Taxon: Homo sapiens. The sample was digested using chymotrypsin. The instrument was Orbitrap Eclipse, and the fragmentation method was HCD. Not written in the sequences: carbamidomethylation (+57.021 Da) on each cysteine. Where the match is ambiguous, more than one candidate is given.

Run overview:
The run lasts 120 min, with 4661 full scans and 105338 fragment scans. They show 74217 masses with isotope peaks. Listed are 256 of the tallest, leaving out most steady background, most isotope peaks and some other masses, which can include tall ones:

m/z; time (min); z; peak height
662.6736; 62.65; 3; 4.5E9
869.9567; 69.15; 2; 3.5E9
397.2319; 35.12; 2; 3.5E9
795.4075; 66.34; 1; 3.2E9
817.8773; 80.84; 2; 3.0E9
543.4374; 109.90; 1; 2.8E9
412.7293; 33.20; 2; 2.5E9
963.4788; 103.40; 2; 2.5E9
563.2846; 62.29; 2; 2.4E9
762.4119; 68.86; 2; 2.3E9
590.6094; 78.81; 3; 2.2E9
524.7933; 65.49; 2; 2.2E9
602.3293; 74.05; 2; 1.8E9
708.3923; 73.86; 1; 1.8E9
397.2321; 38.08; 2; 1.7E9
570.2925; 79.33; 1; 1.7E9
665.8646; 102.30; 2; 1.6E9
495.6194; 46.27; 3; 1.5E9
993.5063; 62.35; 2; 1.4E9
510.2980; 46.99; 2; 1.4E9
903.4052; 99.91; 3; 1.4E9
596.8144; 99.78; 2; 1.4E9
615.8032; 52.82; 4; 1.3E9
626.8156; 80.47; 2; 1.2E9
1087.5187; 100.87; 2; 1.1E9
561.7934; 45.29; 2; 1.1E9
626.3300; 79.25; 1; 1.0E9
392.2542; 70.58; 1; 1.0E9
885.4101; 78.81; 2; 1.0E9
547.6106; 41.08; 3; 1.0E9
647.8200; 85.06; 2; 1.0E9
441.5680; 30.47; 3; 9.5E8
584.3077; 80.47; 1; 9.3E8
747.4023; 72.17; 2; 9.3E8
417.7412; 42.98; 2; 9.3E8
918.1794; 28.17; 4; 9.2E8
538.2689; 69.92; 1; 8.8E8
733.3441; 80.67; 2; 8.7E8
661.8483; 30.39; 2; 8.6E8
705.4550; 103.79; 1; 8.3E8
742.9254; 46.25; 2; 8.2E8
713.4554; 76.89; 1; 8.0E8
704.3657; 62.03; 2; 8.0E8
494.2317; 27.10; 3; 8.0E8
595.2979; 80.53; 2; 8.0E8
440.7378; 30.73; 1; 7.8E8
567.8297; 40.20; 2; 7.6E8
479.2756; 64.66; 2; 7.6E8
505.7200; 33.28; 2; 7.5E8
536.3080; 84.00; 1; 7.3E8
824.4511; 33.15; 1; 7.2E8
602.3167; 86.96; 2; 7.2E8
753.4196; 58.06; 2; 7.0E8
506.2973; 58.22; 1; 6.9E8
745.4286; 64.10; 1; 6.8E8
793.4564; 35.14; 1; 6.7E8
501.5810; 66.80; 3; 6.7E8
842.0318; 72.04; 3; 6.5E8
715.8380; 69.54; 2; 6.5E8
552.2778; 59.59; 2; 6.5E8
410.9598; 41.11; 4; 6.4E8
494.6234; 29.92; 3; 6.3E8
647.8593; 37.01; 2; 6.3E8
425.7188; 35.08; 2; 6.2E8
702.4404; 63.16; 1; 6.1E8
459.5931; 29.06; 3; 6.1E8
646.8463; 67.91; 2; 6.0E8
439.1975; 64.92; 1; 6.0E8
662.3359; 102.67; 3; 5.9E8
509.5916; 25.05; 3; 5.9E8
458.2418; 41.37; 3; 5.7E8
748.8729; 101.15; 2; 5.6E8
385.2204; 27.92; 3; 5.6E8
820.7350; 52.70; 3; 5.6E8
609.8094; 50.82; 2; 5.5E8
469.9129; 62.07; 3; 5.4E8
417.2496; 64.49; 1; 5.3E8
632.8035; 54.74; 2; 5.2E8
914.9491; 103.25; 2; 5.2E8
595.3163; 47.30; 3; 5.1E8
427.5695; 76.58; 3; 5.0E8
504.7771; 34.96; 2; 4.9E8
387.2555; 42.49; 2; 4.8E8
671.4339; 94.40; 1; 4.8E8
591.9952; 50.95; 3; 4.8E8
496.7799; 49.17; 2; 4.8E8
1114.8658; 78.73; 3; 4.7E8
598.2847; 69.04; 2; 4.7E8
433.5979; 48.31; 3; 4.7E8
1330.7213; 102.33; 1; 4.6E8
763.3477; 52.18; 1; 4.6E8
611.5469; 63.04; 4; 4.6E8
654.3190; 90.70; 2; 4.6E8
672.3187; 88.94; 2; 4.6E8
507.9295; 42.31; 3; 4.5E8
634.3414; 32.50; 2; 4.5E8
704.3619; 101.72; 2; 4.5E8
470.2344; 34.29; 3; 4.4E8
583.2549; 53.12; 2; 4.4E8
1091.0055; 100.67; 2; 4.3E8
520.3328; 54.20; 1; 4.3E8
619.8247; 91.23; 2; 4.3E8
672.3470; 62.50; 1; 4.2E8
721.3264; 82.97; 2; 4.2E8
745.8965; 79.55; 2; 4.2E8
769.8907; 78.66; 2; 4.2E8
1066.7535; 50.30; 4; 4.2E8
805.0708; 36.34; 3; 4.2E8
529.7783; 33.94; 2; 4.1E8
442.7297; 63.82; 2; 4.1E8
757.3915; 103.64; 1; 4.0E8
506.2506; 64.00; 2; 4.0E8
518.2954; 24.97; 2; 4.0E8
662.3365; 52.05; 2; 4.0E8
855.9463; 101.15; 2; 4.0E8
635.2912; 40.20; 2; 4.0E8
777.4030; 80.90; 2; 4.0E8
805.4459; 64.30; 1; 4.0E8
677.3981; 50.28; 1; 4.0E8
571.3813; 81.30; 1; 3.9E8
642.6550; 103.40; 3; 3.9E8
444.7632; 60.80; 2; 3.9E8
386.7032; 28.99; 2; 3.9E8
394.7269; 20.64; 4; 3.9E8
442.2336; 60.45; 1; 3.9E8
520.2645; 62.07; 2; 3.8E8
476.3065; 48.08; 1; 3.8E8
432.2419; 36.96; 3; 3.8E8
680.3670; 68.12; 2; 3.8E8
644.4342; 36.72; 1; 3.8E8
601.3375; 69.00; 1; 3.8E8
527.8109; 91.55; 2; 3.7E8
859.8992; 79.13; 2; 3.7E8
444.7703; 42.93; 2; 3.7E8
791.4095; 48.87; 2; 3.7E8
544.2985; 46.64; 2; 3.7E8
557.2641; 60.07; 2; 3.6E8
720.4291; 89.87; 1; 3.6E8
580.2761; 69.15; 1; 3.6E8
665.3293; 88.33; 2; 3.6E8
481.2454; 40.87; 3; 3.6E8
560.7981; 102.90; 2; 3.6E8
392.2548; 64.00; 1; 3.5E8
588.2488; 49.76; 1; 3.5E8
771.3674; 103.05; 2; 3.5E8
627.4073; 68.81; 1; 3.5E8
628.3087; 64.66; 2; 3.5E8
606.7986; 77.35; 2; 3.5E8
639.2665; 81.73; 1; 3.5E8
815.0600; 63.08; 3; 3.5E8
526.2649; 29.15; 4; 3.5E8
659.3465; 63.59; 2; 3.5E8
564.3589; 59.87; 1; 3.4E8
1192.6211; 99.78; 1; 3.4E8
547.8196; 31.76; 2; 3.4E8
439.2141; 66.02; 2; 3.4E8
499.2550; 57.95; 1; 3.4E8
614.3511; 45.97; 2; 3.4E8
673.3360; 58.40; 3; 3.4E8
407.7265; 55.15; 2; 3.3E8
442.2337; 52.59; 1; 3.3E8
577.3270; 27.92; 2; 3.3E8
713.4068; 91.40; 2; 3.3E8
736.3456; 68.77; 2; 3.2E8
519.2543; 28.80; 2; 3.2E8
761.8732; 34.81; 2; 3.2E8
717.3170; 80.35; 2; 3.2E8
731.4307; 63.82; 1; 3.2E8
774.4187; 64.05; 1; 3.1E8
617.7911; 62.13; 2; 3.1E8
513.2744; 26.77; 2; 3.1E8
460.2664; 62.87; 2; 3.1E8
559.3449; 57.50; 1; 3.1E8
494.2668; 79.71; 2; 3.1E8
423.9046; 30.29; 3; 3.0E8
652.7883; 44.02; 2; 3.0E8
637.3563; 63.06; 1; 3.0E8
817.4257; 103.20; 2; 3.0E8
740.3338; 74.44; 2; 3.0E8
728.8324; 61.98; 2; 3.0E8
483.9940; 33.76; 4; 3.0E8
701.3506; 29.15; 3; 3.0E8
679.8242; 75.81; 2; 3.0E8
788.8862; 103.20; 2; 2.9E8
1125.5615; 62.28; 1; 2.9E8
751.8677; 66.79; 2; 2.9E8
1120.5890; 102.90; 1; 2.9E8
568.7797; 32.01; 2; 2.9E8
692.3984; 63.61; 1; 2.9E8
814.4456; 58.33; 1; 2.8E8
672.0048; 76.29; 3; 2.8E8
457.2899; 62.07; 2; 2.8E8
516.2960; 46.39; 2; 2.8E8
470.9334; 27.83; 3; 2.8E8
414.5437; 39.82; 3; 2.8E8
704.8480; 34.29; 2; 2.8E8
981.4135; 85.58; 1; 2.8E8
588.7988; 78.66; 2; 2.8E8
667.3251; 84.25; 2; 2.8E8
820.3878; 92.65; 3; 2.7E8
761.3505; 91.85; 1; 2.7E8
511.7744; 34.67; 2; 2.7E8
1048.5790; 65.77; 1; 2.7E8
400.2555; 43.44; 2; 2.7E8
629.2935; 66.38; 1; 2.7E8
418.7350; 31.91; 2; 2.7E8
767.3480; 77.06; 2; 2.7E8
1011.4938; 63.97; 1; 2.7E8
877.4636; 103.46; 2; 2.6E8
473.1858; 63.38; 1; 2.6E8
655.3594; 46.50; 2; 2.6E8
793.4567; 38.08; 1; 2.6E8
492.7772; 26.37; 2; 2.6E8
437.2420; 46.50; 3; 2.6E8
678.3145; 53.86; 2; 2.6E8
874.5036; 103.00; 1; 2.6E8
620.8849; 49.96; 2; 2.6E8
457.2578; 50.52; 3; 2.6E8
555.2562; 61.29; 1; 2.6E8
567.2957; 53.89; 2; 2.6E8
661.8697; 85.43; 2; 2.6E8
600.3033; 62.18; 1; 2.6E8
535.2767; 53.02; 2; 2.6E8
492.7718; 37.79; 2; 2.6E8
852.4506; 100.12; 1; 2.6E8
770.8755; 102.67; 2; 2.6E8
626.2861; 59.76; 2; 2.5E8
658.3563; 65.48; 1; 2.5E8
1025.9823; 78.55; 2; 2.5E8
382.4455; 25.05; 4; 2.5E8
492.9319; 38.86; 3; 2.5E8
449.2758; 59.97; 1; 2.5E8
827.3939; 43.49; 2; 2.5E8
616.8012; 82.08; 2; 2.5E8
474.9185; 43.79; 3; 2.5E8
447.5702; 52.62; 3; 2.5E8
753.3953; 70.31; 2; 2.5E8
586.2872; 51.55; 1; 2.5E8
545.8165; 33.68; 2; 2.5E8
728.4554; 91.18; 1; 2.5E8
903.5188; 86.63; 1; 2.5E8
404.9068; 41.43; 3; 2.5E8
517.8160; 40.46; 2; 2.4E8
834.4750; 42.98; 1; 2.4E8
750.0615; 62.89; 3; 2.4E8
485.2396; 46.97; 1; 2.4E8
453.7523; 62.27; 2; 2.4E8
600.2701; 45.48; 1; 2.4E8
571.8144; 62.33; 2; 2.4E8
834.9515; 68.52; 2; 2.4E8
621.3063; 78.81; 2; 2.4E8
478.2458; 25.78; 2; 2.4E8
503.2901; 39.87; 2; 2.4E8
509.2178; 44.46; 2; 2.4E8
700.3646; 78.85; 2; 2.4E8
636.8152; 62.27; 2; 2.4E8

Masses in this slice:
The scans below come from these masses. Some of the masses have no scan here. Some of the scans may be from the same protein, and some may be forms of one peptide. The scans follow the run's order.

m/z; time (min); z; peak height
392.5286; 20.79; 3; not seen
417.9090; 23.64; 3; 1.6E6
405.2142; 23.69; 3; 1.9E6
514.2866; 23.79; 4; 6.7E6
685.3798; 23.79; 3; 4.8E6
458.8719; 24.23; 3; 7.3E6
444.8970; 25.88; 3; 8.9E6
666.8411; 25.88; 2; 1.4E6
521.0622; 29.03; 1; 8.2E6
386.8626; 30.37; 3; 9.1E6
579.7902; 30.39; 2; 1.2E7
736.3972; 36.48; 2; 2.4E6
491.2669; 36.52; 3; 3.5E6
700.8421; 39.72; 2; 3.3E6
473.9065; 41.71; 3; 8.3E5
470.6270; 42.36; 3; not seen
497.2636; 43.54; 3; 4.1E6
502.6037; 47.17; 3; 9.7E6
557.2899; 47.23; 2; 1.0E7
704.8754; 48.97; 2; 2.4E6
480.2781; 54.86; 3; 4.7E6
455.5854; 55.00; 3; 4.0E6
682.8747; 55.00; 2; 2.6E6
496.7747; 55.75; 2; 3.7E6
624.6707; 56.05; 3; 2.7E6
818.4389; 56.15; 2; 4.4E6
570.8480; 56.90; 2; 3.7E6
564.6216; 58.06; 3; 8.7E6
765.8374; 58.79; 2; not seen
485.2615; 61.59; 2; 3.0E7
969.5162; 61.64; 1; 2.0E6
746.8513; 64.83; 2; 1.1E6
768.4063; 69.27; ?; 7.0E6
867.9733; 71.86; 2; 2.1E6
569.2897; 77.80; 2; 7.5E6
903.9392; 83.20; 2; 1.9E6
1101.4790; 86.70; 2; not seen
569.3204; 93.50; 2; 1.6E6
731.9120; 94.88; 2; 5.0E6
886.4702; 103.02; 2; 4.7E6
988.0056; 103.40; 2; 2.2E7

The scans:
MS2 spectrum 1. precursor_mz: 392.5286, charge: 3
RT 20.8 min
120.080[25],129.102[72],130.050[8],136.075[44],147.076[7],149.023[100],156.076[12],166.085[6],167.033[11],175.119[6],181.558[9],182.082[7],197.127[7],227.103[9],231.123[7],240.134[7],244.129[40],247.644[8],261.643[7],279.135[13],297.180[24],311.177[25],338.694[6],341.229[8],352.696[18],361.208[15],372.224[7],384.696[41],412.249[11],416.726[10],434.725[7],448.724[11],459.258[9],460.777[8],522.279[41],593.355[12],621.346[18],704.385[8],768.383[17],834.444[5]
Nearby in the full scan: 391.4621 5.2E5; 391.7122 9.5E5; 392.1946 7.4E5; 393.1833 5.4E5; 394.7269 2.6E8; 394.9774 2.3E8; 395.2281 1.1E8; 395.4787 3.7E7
First choice: IDRHVM[Oxidation]QPY with an M+1 precursor
Estimated probability: 99%
Next best: none
From: DNA-dependent protein kinase catalytic subunit (PRKDC, P78527)
Marked peaks: 136.075 Imm-Y, 384.696 b6^2, 522.279 b4, 311.177 b5^2, 621.346 b5, 768.383 b6, 279.135 y2, 593.355 a5, 448.724 b7^2, 704.385 b6-CH4SO, 182.082 y1, 261.643 b4^2

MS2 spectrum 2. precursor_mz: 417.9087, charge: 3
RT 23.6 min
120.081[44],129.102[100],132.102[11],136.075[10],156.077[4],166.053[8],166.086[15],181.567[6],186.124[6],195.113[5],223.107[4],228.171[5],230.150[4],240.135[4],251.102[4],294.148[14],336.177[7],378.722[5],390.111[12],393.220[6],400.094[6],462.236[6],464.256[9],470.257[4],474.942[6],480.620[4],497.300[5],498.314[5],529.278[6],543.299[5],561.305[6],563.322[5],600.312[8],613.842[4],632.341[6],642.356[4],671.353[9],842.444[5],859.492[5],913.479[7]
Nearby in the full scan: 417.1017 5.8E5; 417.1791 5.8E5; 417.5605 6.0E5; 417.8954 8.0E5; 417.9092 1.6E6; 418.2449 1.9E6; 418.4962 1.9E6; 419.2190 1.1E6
First choice: VKFGKEVAVKM[Oxidation]
Estimated probability: 99%
Next best: none
From: DNA-dependent protein kinase catalytic subunit (PRKDC, P78527)
Marked peaks: 120.081 Imm-F, 294.148 y2, 464.256 y4, 166.053 y1, 393.220 y3, 462.236 internal-FGKE, 228.171 b2, 563.322 y5, 230.150 y2-CH4SO

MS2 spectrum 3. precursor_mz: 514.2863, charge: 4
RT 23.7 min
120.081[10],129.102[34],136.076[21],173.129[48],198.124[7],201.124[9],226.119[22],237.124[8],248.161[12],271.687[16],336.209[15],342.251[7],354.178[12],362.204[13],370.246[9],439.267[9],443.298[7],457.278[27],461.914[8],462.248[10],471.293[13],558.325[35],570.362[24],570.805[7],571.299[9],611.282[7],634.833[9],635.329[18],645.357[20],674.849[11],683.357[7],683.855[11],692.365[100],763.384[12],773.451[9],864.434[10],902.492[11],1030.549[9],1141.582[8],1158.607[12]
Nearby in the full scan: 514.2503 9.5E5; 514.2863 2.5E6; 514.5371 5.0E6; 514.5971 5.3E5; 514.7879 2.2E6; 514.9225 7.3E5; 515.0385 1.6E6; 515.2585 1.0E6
First choice: SIKQITPQQQEKSPVNTK
Estimated probability: 99%
Next best: none
From: DNA-dependent protein kinase catalytic subunit (PRKDC, P78527)
Marked peaks: 692.365 y12^2, 173.129 a2, 558.325 y5, 129.102 y1-H2O, 457.278 b4, 570.362 b5, 226.119 internal-PQ, 645.357 y6, 635.329 y11-NH3^2, 336.209 b6^2, 362.204 y3, 471.293 internal-KQIT, 1158.607 y10, 248.161 y2, 354.178 internal-PQQ, 683.855 y12-NH3^2, 902.492 y8, 462.248 y12^3 isotope, 571.299 y10-NH3^2, 439.267 b4-H2O, 1030.549 y9, 773.451 y7, 370.246 internal-IKQ, 634.833 y11-H2O^2, 201.124 b2, 1141.582 y10-NH3, 461.914 y12^3, 683.357 y12-H2O^2, 611.282 internal-PQQQE, 570.805 y10-H2O^2, 198.124 internal-PQ-CO

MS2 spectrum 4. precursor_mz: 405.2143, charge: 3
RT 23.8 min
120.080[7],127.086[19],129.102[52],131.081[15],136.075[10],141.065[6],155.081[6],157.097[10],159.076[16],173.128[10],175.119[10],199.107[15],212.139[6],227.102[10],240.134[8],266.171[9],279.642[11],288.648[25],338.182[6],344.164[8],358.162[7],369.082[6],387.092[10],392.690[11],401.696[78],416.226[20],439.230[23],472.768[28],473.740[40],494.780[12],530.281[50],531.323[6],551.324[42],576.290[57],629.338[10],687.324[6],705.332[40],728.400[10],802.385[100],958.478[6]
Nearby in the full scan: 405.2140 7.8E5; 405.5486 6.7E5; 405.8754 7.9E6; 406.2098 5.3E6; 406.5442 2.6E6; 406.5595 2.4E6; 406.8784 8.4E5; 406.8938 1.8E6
First choice: GPDAQVDRSRL
Estimated probability: 90%
Next best: none
From: DNA-dependent protein kinase catalytic subunit (PRKDC, P78527)
Marked peaks: 530.281 y9^2, 472.768 y8^2, 127.086 a2, 728.400 y6-NH3, 629.338 y5-NH3, 266.171 y4^2, 155.081 b2

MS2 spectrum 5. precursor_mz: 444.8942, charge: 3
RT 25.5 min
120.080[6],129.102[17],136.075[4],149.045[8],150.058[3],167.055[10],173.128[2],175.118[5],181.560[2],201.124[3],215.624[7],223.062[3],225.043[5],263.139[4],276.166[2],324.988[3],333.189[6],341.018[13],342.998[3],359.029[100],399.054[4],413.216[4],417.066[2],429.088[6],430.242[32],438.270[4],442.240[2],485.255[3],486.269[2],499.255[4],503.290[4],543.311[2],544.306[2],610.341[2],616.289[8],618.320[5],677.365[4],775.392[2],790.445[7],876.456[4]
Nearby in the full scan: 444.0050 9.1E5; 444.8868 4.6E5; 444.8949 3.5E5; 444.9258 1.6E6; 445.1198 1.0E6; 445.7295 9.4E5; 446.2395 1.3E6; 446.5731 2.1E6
First choice: RLACDVDQVTR
Estimated probability: 90%
Next best: none
From: DNA-dependent protein kinase catalytic subunit (PRKDC, P78527)
Marked peaks: 616.289 b5, 618.320 y5, 175.118 y1, 503.290 y4, 486.269 y4-NH3, 276.166 y2

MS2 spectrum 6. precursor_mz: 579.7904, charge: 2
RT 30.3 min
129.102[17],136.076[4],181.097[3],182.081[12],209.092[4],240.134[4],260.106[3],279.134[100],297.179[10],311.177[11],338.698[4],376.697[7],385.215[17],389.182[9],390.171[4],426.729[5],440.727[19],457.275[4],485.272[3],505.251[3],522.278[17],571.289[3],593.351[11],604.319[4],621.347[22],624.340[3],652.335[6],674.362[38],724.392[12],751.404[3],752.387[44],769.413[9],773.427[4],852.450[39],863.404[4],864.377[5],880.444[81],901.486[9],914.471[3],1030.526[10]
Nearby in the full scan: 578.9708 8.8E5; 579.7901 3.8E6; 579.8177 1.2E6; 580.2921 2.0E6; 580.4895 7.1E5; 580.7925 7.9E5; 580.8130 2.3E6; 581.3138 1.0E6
First choice: IDRHVMQPY
Estimated probability: 99%
Next best: none
From: DNA-dependent protein kinase catalytic subunit (PRKDC, P78527)
Marked peaks: 279.134 y2, 880.444 b7, 752.387 b6, 852.450 a7, 621.347 b5, 440.727 b7^2, 385.215 b3, 522.278 b4, 724.392 a6, 182.081 y1, 311.177 b5^2, 593.351 a5, 389.182 y3-H2O, 376.697 b6^2, 136.076 Imm-Y, 604.319 b5-NH3, 260.106 internal-MQ, 505.251 b4-NH3

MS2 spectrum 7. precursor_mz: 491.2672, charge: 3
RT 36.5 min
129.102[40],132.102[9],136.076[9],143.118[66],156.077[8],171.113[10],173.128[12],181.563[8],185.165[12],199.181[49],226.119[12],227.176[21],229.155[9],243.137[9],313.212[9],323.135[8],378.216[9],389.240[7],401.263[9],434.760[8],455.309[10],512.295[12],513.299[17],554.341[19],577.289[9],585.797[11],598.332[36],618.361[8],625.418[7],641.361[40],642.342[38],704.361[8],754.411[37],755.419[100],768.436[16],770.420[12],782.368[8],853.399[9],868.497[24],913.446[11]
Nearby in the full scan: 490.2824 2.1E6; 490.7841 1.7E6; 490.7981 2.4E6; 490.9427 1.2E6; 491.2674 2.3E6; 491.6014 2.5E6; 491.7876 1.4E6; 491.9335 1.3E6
First choice: GIIRNVDSNNKEL
Estimated probability: 90%
Next best: none
From: DNA-dependent protein kinase catalytic subunit (PRKDC, P78527)
Marked peaks: 143.118 a2, 642.342 y11-H2O^2, 554.341 b5, 768.436 b7, 585.797 y10-H2O^2, 171.113 b2, 132.102 y1, 243.137 y2-H2O, 704.361 y6, 389.240 y3

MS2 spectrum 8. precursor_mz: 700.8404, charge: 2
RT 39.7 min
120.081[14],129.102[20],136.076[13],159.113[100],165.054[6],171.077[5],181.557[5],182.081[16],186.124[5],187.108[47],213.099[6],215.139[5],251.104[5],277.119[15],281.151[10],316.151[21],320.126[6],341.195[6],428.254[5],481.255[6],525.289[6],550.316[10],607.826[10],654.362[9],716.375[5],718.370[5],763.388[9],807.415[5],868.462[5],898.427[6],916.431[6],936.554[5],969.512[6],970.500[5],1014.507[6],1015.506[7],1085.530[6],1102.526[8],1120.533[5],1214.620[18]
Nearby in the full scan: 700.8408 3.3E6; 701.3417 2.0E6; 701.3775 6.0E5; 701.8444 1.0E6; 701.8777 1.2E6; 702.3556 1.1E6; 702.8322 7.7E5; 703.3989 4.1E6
First choice: SVEIKNTCTSVY
Estimated probability: 90%
Next best: none
From: DNA-dependent protein kinase catalytic subunit (PRKDC, P78527)
Marked peaks: 159.113 a2, 187.108 b2, 316.151 b3, 182.081 y1, 136.076 Imm-Y, 281.151 y2, 1102.526 b10-H2O, 1085.530 y9, 1120.533 b10

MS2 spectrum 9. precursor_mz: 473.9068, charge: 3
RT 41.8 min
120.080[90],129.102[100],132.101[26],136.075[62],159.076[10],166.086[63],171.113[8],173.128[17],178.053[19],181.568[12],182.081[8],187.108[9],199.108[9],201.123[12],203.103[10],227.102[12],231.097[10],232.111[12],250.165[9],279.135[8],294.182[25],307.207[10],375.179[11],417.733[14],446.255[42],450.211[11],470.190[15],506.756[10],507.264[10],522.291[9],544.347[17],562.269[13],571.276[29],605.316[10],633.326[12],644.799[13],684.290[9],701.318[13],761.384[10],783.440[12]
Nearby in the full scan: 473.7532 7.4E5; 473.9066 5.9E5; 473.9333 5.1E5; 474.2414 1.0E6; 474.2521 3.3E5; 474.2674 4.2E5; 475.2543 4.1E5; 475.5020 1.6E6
First choice: TECRHKSIELF
Estimated probability: 99%
Next best: none
From: DNA-dependent protein kinase catalytic subunit (PRKDC, P78527)
Marked peaks: 120.080 Imm-F, 166.086 y1, 571.276 b9^2, 562.269 b9-H2O^2, 450.211 b7^2, 506.756 b8^2, 203.103 a2, 231.097 b2, 684.290 b5

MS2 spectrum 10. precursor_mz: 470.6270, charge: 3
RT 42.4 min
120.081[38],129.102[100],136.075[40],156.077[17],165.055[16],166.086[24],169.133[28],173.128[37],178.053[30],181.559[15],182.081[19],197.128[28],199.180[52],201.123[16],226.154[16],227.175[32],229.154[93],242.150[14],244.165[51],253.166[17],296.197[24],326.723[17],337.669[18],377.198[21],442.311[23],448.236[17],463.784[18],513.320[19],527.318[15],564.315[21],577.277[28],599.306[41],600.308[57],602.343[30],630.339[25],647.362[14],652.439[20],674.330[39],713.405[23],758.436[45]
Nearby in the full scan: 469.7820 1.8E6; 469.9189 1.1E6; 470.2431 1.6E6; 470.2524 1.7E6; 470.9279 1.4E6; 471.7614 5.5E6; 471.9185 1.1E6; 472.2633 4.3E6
First choice: IRICSKPVVLPK
Estimated probability: 90%
Next best: none
From: DNA-dependent protein kinase catalytic subunit (PRKDC, P78527)
Marked peaks: 129.102 y1-H2O, 244.165 y2, 758.436 b6, 602.343 a5, 630.339 b5, 652.439 y6, 253.166 b2-NH3, 326.723 y6^2, 226.154 y2-H2O, 527.318 b9^2

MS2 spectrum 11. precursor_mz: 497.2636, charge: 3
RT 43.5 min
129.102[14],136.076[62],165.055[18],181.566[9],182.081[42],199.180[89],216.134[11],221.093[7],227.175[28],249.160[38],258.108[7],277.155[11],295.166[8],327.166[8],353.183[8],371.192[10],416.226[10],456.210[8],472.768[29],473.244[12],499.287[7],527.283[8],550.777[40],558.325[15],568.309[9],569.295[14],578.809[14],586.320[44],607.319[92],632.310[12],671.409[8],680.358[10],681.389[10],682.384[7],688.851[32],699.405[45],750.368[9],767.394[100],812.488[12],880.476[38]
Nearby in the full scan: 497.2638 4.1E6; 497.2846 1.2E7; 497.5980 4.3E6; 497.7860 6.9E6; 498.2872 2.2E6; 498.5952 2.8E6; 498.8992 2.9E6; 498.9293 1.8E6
First choice: LYGPDAQVDRSRL
Estimated probability: 90%
Next best: none
From: DNA-dependent protein kinase catalytic subunit (PRKDC, P78527)
Marked peaks: 607.319 y11^2, 136.076 Imm-Y, 249.160 a2, 688.851 y12^2, 472.768 y8^2, 578.809 y10^2, 277.155 b2

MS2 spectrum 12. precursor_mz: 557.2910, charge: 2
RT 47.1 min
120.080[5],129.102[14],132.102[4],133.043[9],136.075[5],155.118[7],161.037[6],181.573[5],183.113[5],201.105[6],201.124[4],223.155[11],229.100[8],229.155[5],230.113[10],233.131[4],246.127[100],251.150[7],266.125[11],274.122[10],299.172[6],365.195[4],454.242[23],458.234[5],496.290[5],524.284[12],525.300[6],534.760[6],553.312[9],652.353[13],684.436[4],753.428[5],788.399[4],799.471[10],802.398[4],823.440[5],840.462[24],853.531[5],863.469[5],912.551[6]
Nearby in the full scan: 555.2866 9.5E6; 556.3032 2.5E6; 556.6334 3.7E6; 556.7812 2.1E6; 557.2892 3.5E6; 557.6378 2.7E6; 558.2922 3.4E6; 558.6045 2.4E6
First choice: CISTVVHQGL
Estimated probability: 99%
Next best: none
From: DNA-dependent protein kinase catalytic subunit (PRKDC, P78527)
Marked peaks: 246.127 a2, 840.462 y8, 454.242 y4, 266.125 internal-HQ, 274.122 b2, 133.043 a1, 553.312 y5, 299.172 y3-H2O, 753.428 y7, 823.440 y8-NH3, 183.113 internal-IS-H2O, 201.124 internal-IS, 132.102 y1, 365.195 internal-VHQ

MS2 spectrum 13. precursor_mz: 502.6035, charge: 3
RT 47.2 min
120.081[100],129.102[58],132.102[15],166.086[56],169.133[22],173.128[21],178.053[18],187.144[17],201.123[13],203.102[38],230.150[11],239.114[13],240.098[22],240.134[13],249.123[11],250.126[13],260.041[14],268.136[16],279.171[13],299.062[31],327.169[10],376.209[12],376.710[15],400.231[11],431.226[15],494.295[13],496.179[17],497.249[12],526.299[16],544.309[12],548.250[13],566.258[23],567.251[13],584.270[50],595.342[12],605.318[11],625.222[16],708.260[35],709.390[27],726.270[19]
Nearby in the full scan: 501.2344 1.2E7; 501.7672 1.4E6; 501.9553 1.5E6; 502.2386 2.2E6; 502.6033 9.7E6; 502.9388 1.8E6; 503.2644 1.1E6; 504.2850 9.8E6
First choice: QQEKSPVNTKSLF
Estimated probability: 90%
Next best: none
From: DNA-dependent protein kinase catalytic subunit (PRKDC, P78527)
Marked peaks: 120.081 Imm-F, 166.086 y1, 584.270 b5-NH3, 709.390 y6, 240.098 b2-NH3, 431.226 internal-NTKS, 279.171 y2, 239.114 b2-H2O, 494.295 y4, 595.342 y5, 249.123 b4-NH3^2, 605.318 b11-H2O^2

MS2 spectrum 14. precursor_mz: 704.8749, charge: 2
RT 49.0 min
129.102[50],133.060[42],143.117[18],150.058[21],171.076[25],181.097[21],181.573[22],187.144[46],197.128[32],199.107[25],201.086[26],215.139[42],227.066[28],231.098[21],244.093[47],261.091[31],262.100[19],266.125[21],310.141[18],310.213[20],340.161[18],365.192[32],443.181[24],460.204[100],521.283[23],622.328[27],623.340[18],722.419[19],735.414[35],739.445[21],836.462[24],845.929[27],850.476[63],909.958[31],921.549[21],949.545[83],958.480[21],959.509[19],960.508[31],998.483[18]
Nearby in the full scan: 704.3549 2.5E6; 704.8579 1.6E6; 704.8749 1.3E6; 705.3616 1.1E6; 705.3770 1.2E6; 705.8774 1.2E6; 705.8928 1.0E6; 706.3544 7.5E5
First choice: ITLTGVHQVPTEN
Estimated probability: 98%
Next best: none
From: Calcyclin-binding protein (CACYBP, Q9HB71)
Marked peaks: 460.204 y4, 949.545 b9, 850.476 b8, 244.093 y2-H2O, 187.144 a2, 133.060 y1, 215.139 b2, 197.128 b2-H2O, 365.192 internal-VHQ, 199.107 internal-PT, 443.181 y4-NH3, 921.549 a9, 231.098 internal-TE, 266.125 internal-HQ, 181.097 internal-PT-H2O, 310.213 b3-H2O, 722.419 b7, 262.100 y2

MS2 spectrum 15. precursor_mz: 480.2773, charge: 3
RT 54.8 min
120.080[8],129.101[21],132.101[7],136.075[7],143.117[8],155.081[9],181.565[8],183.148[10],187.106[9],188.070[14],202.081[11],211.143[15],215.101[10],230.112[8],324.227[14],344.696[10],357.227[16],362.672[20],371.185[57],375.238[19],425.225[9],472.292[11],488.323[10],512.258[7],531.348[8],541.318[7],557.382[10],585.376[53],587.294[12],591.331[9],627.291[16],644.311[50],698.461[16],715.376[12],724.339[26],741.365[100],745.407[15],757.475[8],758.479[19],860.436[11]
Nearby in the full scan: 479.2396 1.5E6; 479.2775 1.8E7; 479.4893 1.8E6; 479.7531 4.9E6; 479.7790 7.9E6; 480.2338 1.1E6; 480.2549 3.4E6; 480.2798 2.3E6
First choice: KFVPLLPGNRSPN
Estimated probability: 99%
Next best: none
From: DNA-dependent protein kinase catalytic subunit (PRKDC, P78527)
Marked peaks: 741.365 y7, 371.185 y7^2, 585.376 b5, 644.311 y6, 724.339 y7-NH3, 362.672 y7-NH3^2, 375.238 b3, 357.227 b3-H2O, 698.461 b6, 211.143 internal-PL, 324.227 internal-PLL, 587.294 y5, 472.292 b4, 557.382 a5, 183.148 internal-PL-CO, 155.081 internal-PG, 425.225 internal-PGNR, 120.080 Imm-F, 230.112 y2, 512.258 internal-PGNRS

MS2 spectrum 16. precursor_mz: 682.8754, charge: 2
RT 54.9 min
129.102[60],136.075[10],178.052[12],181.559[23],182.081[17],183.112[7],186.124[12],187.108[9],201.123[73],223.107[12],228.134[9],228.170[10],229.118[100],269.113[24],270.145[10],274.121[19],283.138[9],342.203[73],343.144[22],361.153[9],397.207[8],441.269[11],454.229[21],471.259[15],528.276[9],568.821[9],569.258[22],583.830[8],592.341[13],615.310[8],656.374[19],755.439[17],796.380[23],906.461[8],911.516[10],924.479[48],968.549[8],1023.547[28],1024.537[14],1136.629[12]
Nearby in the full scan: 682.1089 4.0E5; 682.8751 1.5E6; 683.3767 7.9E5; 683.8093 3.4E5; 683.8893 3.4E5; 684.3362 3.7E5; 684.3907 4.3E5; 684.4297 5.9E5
First choice: DLLVKNLN[Deamidated]GKSY
Estimated probability: 98%
Next best: none
From: Calcyclin-binding protein (CACYBP, Q9HB71)
Marked peaks: 229.118 b2, 201.123 a2, 342.203 b3, 924.479 y8, 1023.547 y9, 269.113 y2, 796.380 y7, 569.258 y5, 454.229 y4, 182.081 y1, 471.259 internal-KNLN[Deamidated], 592.341 b11^2, 186.124 internal-GK, 1136.629 y10, 441.269 b4, 136.075 Imm-Y, 911.516 b8, 228.170 internal-VK, 568.821 y10^2, 228.134 internal-NL, 968.549 b9, 906.461 y8-H2O, 397.207 y3, 583.830 b11-NH3^2

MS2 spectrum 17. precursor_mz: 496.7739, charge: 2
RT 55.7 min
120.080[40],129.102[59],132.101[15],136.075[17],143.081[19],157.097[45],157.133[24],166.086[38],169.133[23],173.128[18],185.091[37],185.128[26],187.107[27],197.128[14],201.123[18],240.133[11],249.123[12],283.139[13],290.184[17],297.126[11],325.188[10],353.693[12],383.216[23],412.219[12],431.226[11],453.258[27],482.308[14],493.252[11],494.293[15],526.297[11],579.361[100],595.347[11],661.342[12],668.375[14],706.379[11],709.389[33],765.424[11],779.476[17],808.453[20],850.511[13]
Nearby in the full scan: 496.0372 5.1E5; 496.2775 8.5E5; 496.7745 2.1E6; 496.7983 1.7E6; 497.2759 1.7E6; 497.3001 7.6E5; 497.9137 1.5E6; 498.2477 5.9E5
Against scan 13, this peptide measures about 513.26 Da lighter. Shared peaks include that scan's y1, y4, y5 and y6.
First choice: SPVNTKSLF
Estimated probability: 99%
Next best: none
From: DNA-dependent protein kinase catalytic subunit (PRKDC, P78527)
Marked peaks: 157.097 a2, 120.080 Imm-F, 166.086 y1, 185.091 b2, 709.389 y6, 453.258 y8^2, 808.453 y7, 494.293 y4, 412.219 internal-PVNT, 431.226 internal-NTKS, 595.347 y5

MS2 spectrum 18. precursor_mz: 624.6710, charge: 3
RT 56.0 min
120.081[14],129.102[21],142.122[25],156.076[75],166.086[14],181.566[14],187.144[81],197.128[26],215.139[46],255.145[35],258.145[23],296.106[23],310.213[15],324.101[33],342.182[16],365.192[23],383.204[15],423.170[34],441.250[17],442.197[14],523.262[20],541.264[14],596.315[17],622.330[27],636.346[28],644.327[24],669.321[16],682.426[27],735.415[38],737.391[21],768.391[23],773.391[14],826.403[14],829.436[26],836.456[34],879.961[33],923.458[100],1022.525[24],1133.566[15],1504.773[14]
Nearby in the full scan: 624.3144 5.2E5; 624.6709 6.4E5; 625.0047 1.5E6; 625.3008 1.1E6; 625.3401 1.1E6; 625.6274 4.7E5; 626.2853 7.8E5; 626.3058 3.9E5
Compared with scan 14, the neutral mass is about 463.26 Da heavier. The peaks in common include that scan's b2. Moved by the same mass: scan 14's y1 to 596.315 (y5 here), y4 to 923.458 (y8 here).
First choice: ITLTGVHQVPTENVQVH
Estimated probability: 99%
Next best: none
From: Calcyclin-binding protein (CACYBP, Q9HB71)
Marked peaks: 923.458 y8, 187.144 a2, 156.076 y1, 215.139 b2, 255.145 y2, 879.961 y16^2, 197.128 b2-H2O, 829.436 y15^2, 1022.525 y9, 644.327 y11^2, 258.145 internal-TGV, 365.192 y3-H2O, 596.315 y5, 669.321 internal-PTENVQ, 1133.566 y10-NH3, 310.213 b3-H2O, 383.204 y3, 541.264 internal-PTENV, 826.403 y7

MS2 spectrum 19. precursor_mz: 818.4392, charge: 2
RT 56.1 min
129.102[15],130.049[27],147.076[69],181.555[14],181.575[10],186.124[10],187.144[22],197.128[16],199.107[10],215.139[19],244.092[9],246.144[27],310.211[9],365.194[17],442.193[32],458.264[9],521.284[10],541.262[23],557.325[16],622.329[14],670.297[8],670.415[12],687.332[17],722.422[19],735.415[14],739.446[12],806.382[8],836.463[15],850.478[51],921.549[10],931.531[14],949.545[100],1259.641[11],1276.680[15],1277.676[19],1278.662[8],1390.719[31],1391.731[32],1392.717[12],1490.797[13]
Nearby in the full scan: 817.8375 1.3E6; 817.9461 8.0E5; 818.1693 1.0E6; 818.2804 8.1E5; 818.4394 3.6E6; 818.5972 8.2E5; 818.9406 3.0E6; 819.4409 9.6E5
Compared with scan 14, this peptide measures about 227.13 Da heavier. The peaks in common include scan 14's b2, b7, b8 and b9. Shifted by that mass: scan 14's y4 to 687.332 (y6 here).
First choice: ITLTGVHQVPTENVQ
Estimated probability: 99%
Next best: none
From: Calcyclin-binding protein (CACYBP, Q9HB71)
Marked peaks: 949.545 b9, 147.076 y1, 850.478 b8, 442.193 internal-PTEN, 1391.731 b13 isotope, 1390.719 b13, 130.049 y1-NH3, 246.144 y2, 541.262 internal-PTENV, 187.144 a2, 1277.676 b12 isotope, 722.422 b7, 215.139 b2, 365.194 internal-VHQ, 687.332 y6, 197.128 b2-H2O, 1276.680 b12, 931.531 b9-H2O, 199.107 internal-PT, 921.549 a9, 310.211 b3-H2O, 244.092 internal-EN, 670.297 y6-NH3

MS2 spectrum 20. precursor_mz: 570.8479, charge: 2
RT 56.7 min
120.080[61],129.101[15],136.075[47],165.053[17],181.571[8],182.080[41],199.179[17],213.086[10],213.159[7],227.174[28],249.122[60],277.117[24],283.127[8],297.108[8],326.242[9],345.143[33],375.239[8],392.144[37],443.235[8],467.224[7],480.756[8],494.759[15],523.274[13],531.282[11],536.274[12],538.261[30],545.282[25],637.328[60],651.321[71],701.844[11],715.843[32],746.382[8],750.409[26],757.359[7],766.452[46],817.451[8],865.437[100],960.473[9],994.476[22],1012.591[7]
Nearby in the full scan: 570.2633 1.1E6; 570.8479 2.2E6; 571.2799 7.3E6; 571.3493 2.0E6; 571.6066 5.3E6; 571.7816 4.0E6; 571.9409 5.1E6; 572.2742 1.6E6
First choice: KFVPLLPGNR
Estimated probability: 50%
Next best: none
From: DNA-dependent protein kinase catalytic subunit (PRKDC, P78527), if the peptide is right
Marked peaks: 120.080 Imm-F, 766.452 y7, 443.235 y4, 375.239 b3, 1012.591 y9

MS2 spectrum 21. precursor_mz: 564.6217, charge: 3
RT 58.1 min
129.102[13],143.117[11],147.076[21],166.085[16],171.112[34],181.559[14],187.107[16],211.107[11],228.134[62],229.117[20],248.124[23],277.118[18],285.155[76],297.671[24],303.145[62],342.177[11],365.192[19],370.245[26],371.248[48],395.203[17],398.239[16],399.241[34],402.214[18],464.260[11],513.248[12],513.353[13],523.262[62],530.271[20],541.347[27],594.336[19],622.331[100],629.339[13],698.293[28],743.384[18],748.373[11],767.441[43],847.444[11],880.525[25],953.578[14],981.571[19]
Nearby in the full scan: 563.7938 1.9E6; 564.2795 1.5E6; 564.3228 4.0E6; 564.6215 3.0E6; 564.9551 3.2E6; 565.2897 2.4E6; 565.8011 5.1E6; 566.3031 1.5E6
First choice: TGVHQVPTENVQVHF
Estimated probability: 99%
Next best: none
From: Calcyclin-binding protein (CACYBP, Q9HB71)
Marked peaks: 622.331 b6, 523.262 b5, 303.145 y2, 530.271 y4, 365.192 internal-VHQ, 594.336 a6, 743.384 y6, 402.214 y3, 395.203 b4, 166.085 y1, 629.339 y5, 513.248 y4-NH3, 464.260 internal-VHQV, 342.177 internal-NVQ

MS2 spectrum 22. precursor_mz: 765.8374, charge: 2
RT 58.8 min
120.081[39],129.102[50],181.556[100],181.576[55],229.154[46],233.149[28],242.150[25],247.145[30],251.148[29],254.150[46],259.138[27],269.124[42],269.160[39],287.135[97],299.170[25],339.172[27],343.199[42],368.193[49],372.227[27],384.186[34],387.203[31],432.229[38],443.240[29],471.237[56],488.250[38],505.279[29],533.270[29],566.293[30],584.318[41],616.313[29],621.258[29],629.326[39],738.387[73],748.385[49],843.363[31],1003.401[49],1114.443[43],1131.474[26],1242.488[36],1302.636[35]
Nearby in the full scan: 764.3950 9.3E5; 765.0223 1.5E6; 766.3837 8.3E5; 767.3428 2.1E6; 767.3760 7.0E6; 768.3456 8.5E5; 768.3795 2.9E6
First choice: GTIQQCCDAIDHL
Estimated probability: 90%
Next best: none
From: DNA-dependent protein kinase catalytic subunit (PRKDC, P78527)
Marked peaks: 1003.401 y8, 254.150 b3-H2O, 1114.443 y9-NH3, 343.199 internal-TIQ, 269.160 y2, 1242.488 y10-NH3, 384.186 y3, 843.363 y7, 621.258 y10-H2O^2, 251.148 y2-H2O

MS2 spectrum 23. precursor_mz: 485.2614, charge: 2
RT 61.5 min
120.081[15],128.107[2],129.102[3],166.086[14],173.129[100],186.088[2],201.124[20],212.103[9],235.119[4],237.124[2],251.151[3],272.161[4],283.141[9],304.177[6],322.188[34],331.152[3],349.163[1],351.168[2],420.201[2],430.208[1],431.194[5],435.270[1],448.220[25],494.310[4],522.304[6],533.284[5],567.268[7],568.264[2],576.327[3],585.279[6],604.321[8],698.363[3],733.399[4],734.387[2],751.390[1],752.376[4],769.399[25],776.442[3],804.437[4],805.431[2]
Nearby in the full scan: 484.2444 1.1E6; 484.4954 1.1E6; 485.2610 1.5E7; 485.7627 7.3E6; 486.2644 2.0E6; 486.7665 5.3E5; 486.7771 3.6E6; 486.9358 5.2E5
First choice: SLALHPNAF
Estimated probability: 99%
Next best: none
From: DNA-dependent protein kinase catalytic subunit (PRKDC, P78527)
Marked peaks: 173.129 a2, 322.188 internal-ALH, 769.399 y7, 448.220 y4, 201.124 b2, 120.081 Imm-F, 166.086 y1, 283.141 internal-PNA, 212.103 internal-PN, 585.279 y5, 522.304 b5, 431.194 y4-NH3, 235.119 internal-HP, 494.310 a5, 272.161 b3, 804.437 b8, 752.376 y7-NH3, 733.399 b7, 698.363 y6, 776.442 a8, 251.151 internal-LH, 237.124 y2, 186.088 internal-NA, 351.168 y3, 420.201 internal-HPNA, 430.208 y4-H2O, 435.270 internal-LALH, 349.163 internal-HPN

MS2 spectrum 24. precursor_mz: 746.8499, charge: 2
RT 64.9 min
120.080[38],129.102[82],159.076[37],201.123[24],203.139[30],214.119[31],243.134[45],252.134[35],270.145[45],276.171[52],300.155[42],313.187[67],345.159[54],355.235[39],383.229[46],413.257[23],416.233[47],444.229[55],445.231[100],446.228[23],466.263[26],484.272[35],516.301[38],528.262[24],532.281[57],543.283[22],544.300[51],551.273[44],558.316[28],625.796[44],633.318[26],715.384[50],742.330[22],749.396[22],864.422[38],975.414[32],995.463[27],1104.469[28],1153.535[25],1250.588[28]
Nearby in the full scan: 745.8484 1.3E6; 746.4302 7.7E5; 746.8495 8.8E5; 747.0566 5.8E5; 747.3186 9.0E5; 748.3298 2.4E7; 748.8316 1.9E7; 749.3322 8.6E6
First choice: SDETKNNWEVSAL
Estimated probability: 90%
Next best: none
From: DNA-dependent protein kinase catalytic subunit (PRKDC, P78527)
Marked peaks: 975.414 b8, 203.139 y2, 1104.469 b9

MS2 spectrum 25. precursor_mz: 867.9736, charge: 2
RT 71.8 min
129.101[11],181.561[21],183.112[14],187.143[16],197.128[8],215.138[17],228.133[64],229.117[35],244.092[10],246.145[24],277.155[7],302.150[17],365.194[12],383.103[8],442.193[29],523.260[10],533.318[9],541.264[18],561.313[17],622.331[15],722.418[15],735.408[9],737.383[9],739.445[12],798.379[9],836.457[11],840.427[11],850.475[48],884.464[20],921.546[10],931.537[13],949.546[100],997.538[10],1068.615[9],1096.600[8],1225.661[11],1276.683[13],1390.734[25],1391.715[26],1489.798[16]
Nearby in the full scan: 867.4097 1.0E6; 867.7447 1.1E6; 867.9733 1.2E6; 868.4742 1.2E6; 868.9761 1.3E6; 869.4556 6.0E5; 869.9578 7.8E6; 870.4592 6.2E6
Against scan 19, this peptide measures about 99.07 Da heavier. Shared peaks include that scan's b2, b7, b8, b9, b12 and b13. Moved by the same mass: that scan's y1 to 246.145 (y2 here).
First choice: ITLTGVHQVPTENVQV
Estimated probability: 90%
Next best: none
From: Calcyclin-binding protein (CACYBP, Q9HB71)
Marked peaks: 949.546 b9, 228.133 y2-H2O, 850.475 b8, 229.117 y2-NH3, 442.193 internal-PTEN, 1390.734 b13, 246.145 y2, 541.264 internal-PTENV, 215.138 b2, 1489.798 b14, 187.143 a2, 722.418 b7, 1276.683 b12, 931.537 b9-H2O, 365.194 internal-VHQ, 921.546 a9, 244.092 internal-EN, 197.128 b2-H2O

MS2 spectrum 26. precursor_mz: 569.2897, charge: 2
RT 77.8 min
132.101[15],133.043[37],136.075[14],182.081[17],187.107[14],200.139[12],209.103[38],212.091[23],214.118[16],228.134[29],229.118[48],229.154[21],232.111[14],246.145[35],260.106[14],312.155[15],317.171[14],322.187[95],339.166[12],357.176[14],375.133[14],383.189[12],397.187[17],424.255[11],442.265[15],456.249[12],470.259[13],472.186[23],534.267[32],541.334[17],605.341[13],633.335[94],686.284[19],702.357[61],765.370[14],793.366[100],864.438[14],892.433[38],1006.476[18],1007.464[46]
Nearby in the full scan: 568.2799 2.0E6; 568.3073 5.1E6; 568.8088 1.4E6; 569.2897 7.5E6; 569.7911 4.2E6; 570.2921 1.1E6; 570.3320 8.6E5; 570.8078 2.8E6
First choice: AHLPDVCVNL
Estimated probability: 99%
Next best: none
From: DNA-dependent protein kinase catalytic subunit (PRKDC, P78527)
Marked peaks: 793.366 b7, 322.187 b3, 633.335 b6, 229.118 y2-NH3, 209.103 b2, 892.433 b8, 133.043 Imm-C(cam), 246.145 y2, 534.267 b5, 228.134 y2-H2O, 472.186 internal-PDVC, 1006.476 b9, 397.187 b7^2, 214.118 internal-VN, 312.155 internal-PDV, 132.101 y1, 232.111 internal-VC-CO, 765.370 a7, 317.171 b6^2, 260.106 internal-VC, 864.438 a8, 375.133 internal-DVC, 605.341 a6

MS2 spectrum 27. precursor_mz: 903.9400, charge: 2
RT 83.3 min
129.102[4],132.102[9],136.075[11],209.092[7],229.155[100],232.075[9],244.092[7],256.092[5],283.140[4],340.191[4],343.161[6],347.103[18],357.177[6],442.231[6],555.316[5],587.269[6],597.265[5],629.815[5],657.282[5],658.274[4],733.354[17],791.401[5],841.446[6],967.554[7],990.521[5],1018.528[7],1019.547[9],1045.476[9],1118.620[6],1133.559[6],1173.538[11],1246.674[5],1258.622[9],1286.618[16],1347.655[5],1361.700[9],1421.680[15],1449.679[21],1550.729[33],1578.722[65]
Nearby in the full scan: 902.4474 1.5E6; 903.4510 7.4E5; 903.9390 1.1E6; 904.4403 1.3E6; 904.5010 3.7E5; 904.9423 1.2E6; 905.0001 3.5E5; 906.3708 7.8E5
First choice: ACDVDQVTRQLYEPL
Estimated probability: 99%
Next best: none
From: DNA-dependent protein kinase catalytic subunit (PRKDC, P78527)
Marked peaks: 229.155 y2, 1578.722 b13, 1550.729 a13, 1449.679 b12, 347.103 b3, 1286.618 b11, 1421.680 a12, 136.075 Imm-Y, 1173.538 b10, 1258.622 a11, 1361.700 y11, 1019.547 y8, 232.075 b2, 132.102 y1, 1045.476 b9, 244.092 internal-DQ, 343.161 internal-VDQ, 442.231 internal-VDQV, 587.269 b10^2, 1118.620 y9, 1246.674 y10, 340.191 y3-H2O

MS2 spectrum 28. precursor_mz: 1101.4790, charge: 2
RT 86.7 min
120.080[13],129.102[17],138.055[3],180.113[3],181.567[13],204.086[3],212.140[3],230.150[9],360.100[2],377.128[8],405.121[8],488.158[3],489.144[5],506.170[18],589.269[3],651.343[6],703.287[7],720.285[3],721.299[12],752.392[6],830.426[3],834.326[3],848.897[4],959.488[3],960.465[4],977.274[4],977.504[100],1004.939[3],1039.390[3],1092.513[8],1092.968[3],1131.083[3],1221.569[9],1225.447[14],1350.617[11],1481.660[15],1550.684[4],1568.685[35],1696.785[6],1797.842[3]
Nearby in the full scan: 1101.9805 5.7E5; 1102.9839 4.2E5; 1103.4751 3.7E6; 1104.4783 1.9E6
First choice: CN[Ammonia-loss]FTKSMEEDPQTSREIF
Estimated probability: 75%
Next best: none
From: DNA-dependent protein kinase catalytic subunit (PRKDC, P78527), if the peptide is right
Marked peaks: 977.504 y8, 1568.685 y13, 506.170 b4, 1481.660 y12, 1225.447 b10, 120.080 Imm-F, 721.299 b6, 1350.617 y11, 230.150 internal-TK, 1221.569 y10, 405.121 b3, 377.128 a3, 1092.513 y9, 703.287 b6-H2O, 752.392 y6, 1696.785 y14, 651.343 y5, 489.144 b4-NH3, 848.897 y14^2, 960.465 y8-NH3, 1550.684 y13-H2O, 1797.842 y15, 488.158 b4-H2O, 959.488 y8-H2O, 834.326 b7-H2O, 1092.968 parent-NH3^2, 212.140 internal-TK-H2O

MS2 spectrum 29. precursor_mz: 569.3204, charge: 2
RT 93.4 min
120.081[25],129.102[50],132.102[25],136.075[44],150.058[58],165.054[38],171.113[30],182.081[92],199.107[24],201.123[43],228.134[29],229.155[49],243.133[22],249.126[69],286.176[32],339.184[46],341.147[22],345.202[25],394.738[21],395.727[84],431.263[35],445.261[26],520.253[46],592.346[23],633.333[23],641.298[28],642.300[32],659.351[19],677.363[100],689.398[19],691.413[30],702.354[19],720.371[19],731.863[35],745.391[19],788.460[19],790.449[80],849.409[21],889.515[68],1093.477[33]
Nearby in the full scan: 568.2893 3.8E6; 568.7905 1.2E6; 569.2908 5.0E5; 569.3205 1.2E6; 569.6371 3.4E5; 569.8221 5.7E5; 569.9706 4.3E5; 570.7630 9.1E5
First choice: TPVLEHLVVM
Estimated probability: 99%
Next best: none
From: DNA-dependent protein kinase catalytic subunit (PRKDC, P78527)
Marked peaks: 677.363 b6, 395.727 b7^2, 790.449 b7, 249.126 y2, 889.515 b8, 150.058 y1, 339.184 b6^2, 171.113 a2, 445.261 b8^2, 199.107 b2, 659.351 b6-H2O, 689.398 internal-PVLEHL

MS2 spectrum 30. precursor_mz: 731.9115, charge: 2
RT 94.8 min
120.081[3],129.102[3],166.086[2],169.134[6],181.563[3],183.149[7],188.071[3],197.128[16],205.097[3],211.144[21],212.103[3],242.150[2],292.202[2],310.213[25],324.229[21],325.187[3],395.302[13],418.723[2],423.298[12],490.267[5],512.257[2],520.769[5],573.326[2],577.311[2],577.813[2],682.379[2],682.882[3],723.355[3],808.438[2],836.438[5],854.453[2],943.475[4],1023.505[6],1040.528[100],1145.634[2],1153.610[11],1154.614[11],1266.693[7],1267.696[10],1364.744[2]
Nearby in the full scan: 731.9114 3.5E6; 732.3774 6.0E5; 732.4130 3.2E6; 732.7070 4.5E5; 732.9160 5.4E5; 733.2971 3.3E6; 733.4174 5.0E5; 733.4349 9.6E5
First choice: VPLLPGNRSPNLW
Estimated probability: 99%
Next best: none
From: DNA-dependent protein kinase catalytic subunit (PRKDC, P78527)
Marked peaks: 1040.528 y9, 310.213 b3, 211.144 internal-PL, 324.229 internal-PLL, 197.128 b2, 395.302 a4, 423.298 b4, 1154.614 y10 isotope, 1153.610 y10, 1267.696 y11 isotope, 183.149 internal-PL-CO, 1266.693 y11, 169.134 a2, 1023.505 y9-NH3, 520.769 y9^2, 943.475 y8, 212.103 internal-PN, 682.882 y12^2 isotope, 325.187 internal-PNL, 205.097 y1, 573.326 b11^2, 682.379 y12^2, 292.202 b3-H2O, 512.257 internal-PGNRS, 577.813 y10^2 isotope, 1145.634 b11, 577.311 y10^2

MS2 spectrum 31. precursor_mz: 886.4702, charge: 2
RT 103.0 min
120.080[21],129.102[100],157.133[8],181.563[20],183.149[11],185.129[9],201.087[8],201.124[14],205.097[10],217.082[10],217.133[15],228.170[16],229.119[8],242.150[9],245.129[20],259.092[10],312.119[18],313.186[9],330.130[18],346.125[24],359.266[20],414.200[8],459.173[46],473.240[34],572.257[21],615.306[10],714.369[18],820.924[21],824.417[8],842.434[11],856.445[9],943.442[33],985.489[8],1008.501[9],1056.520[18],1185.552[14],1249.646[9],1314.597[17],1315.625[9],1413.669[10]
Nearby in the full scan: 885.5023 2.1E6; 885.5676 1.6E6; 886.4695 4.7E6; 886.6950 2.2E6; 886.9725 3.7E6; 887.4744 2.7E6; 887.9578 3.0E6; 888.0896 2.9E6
First choice: [Acetyl]-ASEELQKDLEEVKVL
Estimated probability: 99%
Next best: none
From: Calcyclin-binding protein (CACYBP, Q9HB71)
Marked peaks: 459.173 b4, 943.442 b8, 346.125 internal-SEE, 572.257 b5, 820.924 b14^2, 359.266 y3, 330.130 b3, 1056.520 b9, 312.119 b3-H2O, 1314.597 b11, 1185.552 b10, 1413.669 b12, 201.087 b2

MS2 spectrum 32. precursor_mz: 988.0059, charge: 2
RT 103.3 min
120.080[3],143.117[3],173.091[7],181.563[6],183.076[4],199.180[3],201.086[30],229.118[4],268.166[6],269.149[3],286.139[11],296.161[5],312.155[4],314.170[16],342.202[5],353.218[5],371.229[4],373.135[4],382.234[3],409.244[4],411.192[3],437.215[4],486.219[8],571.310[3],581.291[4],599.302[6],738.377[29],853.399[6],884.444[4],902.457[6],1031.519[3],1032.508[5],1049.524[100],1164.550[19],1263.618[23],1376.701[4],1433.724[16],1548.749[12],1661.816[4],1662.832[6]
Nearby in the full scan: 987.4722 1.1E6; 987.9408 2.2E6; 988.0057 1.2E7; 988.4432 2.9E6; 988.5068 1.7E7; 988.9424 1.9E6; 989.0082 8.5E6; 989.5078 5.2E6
First choice: EAILDGIVDPVDSTLRDF
Estimated probability: 99%
Next best: none
From: DNA-dependent protein kinase catalytic subunit (PRKDC, P78527)
Marked peaks: 1049.524 y9, 201.086 b2, 738.377 y6, 1263.618 y11, 1164.550 y10, 314.170 b3, 1433.724 y13, 1548.749 y14, 286.139 internal-LDG, 173.091 a2, 599.302 b6, 853.399 y7, 342.202 internal-ILD, 296.161 b3-H2O, 437.215 y3, 1376.701 y12, 312.155 internal-VDP, 229.118 internal-LD, 183.076 b2-H2O, 409.244 b4-H2O, 581.291 b6-H2O, 1031.519 y9-H2O, 120.080 Imm-F, 571.310 a6

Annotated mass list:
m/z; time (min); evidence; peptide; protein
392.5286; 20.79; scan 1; IDRHVM[Oxidation]QPY with an M+1 precursor; PRKDC
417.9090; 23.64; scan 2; VKFGKEVAVKM[Oxidation]; PRKDC
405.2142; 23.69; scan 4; GPDAQVDRSRL; PRKDC
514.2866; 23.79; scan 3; SIKQITPQQQEKSPVNTK; PRKDC
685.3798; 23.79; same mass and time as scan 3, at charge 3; SIKQITPQQQEKSPVNTK; PRKDC
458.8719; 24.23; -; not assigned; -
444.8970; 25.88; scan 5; RLACDVDQVTR; PRKDC
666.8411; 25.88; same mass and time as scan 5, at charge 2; RLACDVDQVTR; PRKDC
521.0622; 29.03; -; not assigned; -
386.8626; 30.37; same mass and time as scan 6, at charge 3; IDRHVMQPY; PRKDC
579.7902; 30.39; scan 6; IDRHVMQPY; PRKDC
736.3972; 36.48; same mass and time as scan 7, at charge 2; GIIRNVDSNNKEL; PRKDC
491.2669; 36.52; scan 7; GIIRNVDSNNKEL; PRKDC
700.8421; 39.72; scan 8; SVEIKNTCTSVY; PRKDC
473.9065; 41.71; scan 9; TECRHKSIELF; PRKDC
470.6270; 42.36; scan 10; IRICSKPVVLPK; PRKDC
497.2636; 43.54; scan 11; LYGPDAQVDRSRL; PRKDC
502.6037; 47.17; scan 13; QQEKSPVNTKSLF; PRKDC
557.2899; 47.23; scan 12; CISTVVHQGL; PRKDC
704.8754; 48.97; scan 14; ITLTGVHQVPTEN; CACYBP
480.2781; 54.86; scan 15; KFVPLLPGNRSPN; PRKDC
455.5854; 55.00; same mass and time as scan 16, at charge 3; DLLVKNLN[Deamidated]GKSY; CACYBP
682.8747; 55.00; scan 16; DLLVKNLN[Deamidated]GKSY; CACYBP
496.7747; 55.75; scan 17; SPVNTKSLF; PRKDC
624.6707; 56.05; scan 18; ITLTGVHQVPTENVQVH; CACYBP
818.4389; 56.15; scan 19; ITLTGVHQVPTENVQ; CACYBP
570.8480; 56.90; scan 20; KFVPLLPGNR (only a guess); PRKDC, if the peptide is right
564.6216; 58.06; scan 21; TGVHQVPTENVQVHF; CACYBP
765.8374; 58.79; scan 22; GTIQQCCDAIDHL; PRKDC
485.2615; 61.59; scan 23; SLALHPNAF; PRKDC
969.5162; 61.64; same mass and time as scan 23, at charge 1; SLALHPNAF; PRKDC
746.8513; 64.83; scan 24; SDETKNNWEVSAL; PRKDC
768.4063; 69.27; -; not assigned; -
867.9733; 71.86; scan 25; ITLTGVHQVPTENVQV; CACYBP
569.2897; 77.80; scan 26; AHLPDVCVNL; PRKDC
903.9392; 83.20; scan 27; ACDVDQVTRQLYEPL; PRKDC
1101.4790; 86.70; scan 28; CN[Ammonia-loss]FTKSMEEDPQTSREIF (uncertain); PRKDC, if the peptide is right
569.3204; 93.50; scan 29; TPVLEHLVVM; PRKDC
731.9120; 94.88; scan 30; VPLLPGNRSPNLW; PRKDC
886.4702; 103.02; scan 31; [Acetyl]-ASEELQKDLEEVKVL; CACYBP
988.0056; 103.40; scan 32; EAILDGIVDPVDSTLRDF; PRKDC

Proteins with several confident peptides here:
- Scans 1, 2, 3, 4, 5, 6, 7, 8, 9, 10, 11, 12, 13, 15, 17, 22, 23, 24, 26, 27, 29, 30 and 32: 22 peptides of DNA-dependent protein kinase catalytic subunit (PRKDC, P78527). These scans cover residues 104-115, 347-359, 432-441, 478-499, 708-718, 780-788, 806-818, 971-987, 1011-1028, 1040-1060, 1065-1073, 1122-1134, 1181-1191, 1193-1207, 1393-1402 and 1436-1448 of its 4128 residues. Scans 20 and 28 may belong here too.
- Scans 14, 16, 18, 19, 21, 25 and 31: 7 peptides of Calcyclin-binding protein (CACYBP, Q9HB71). These scans cover residues 2-16, 91-108 and 114-125 of its 228 residues.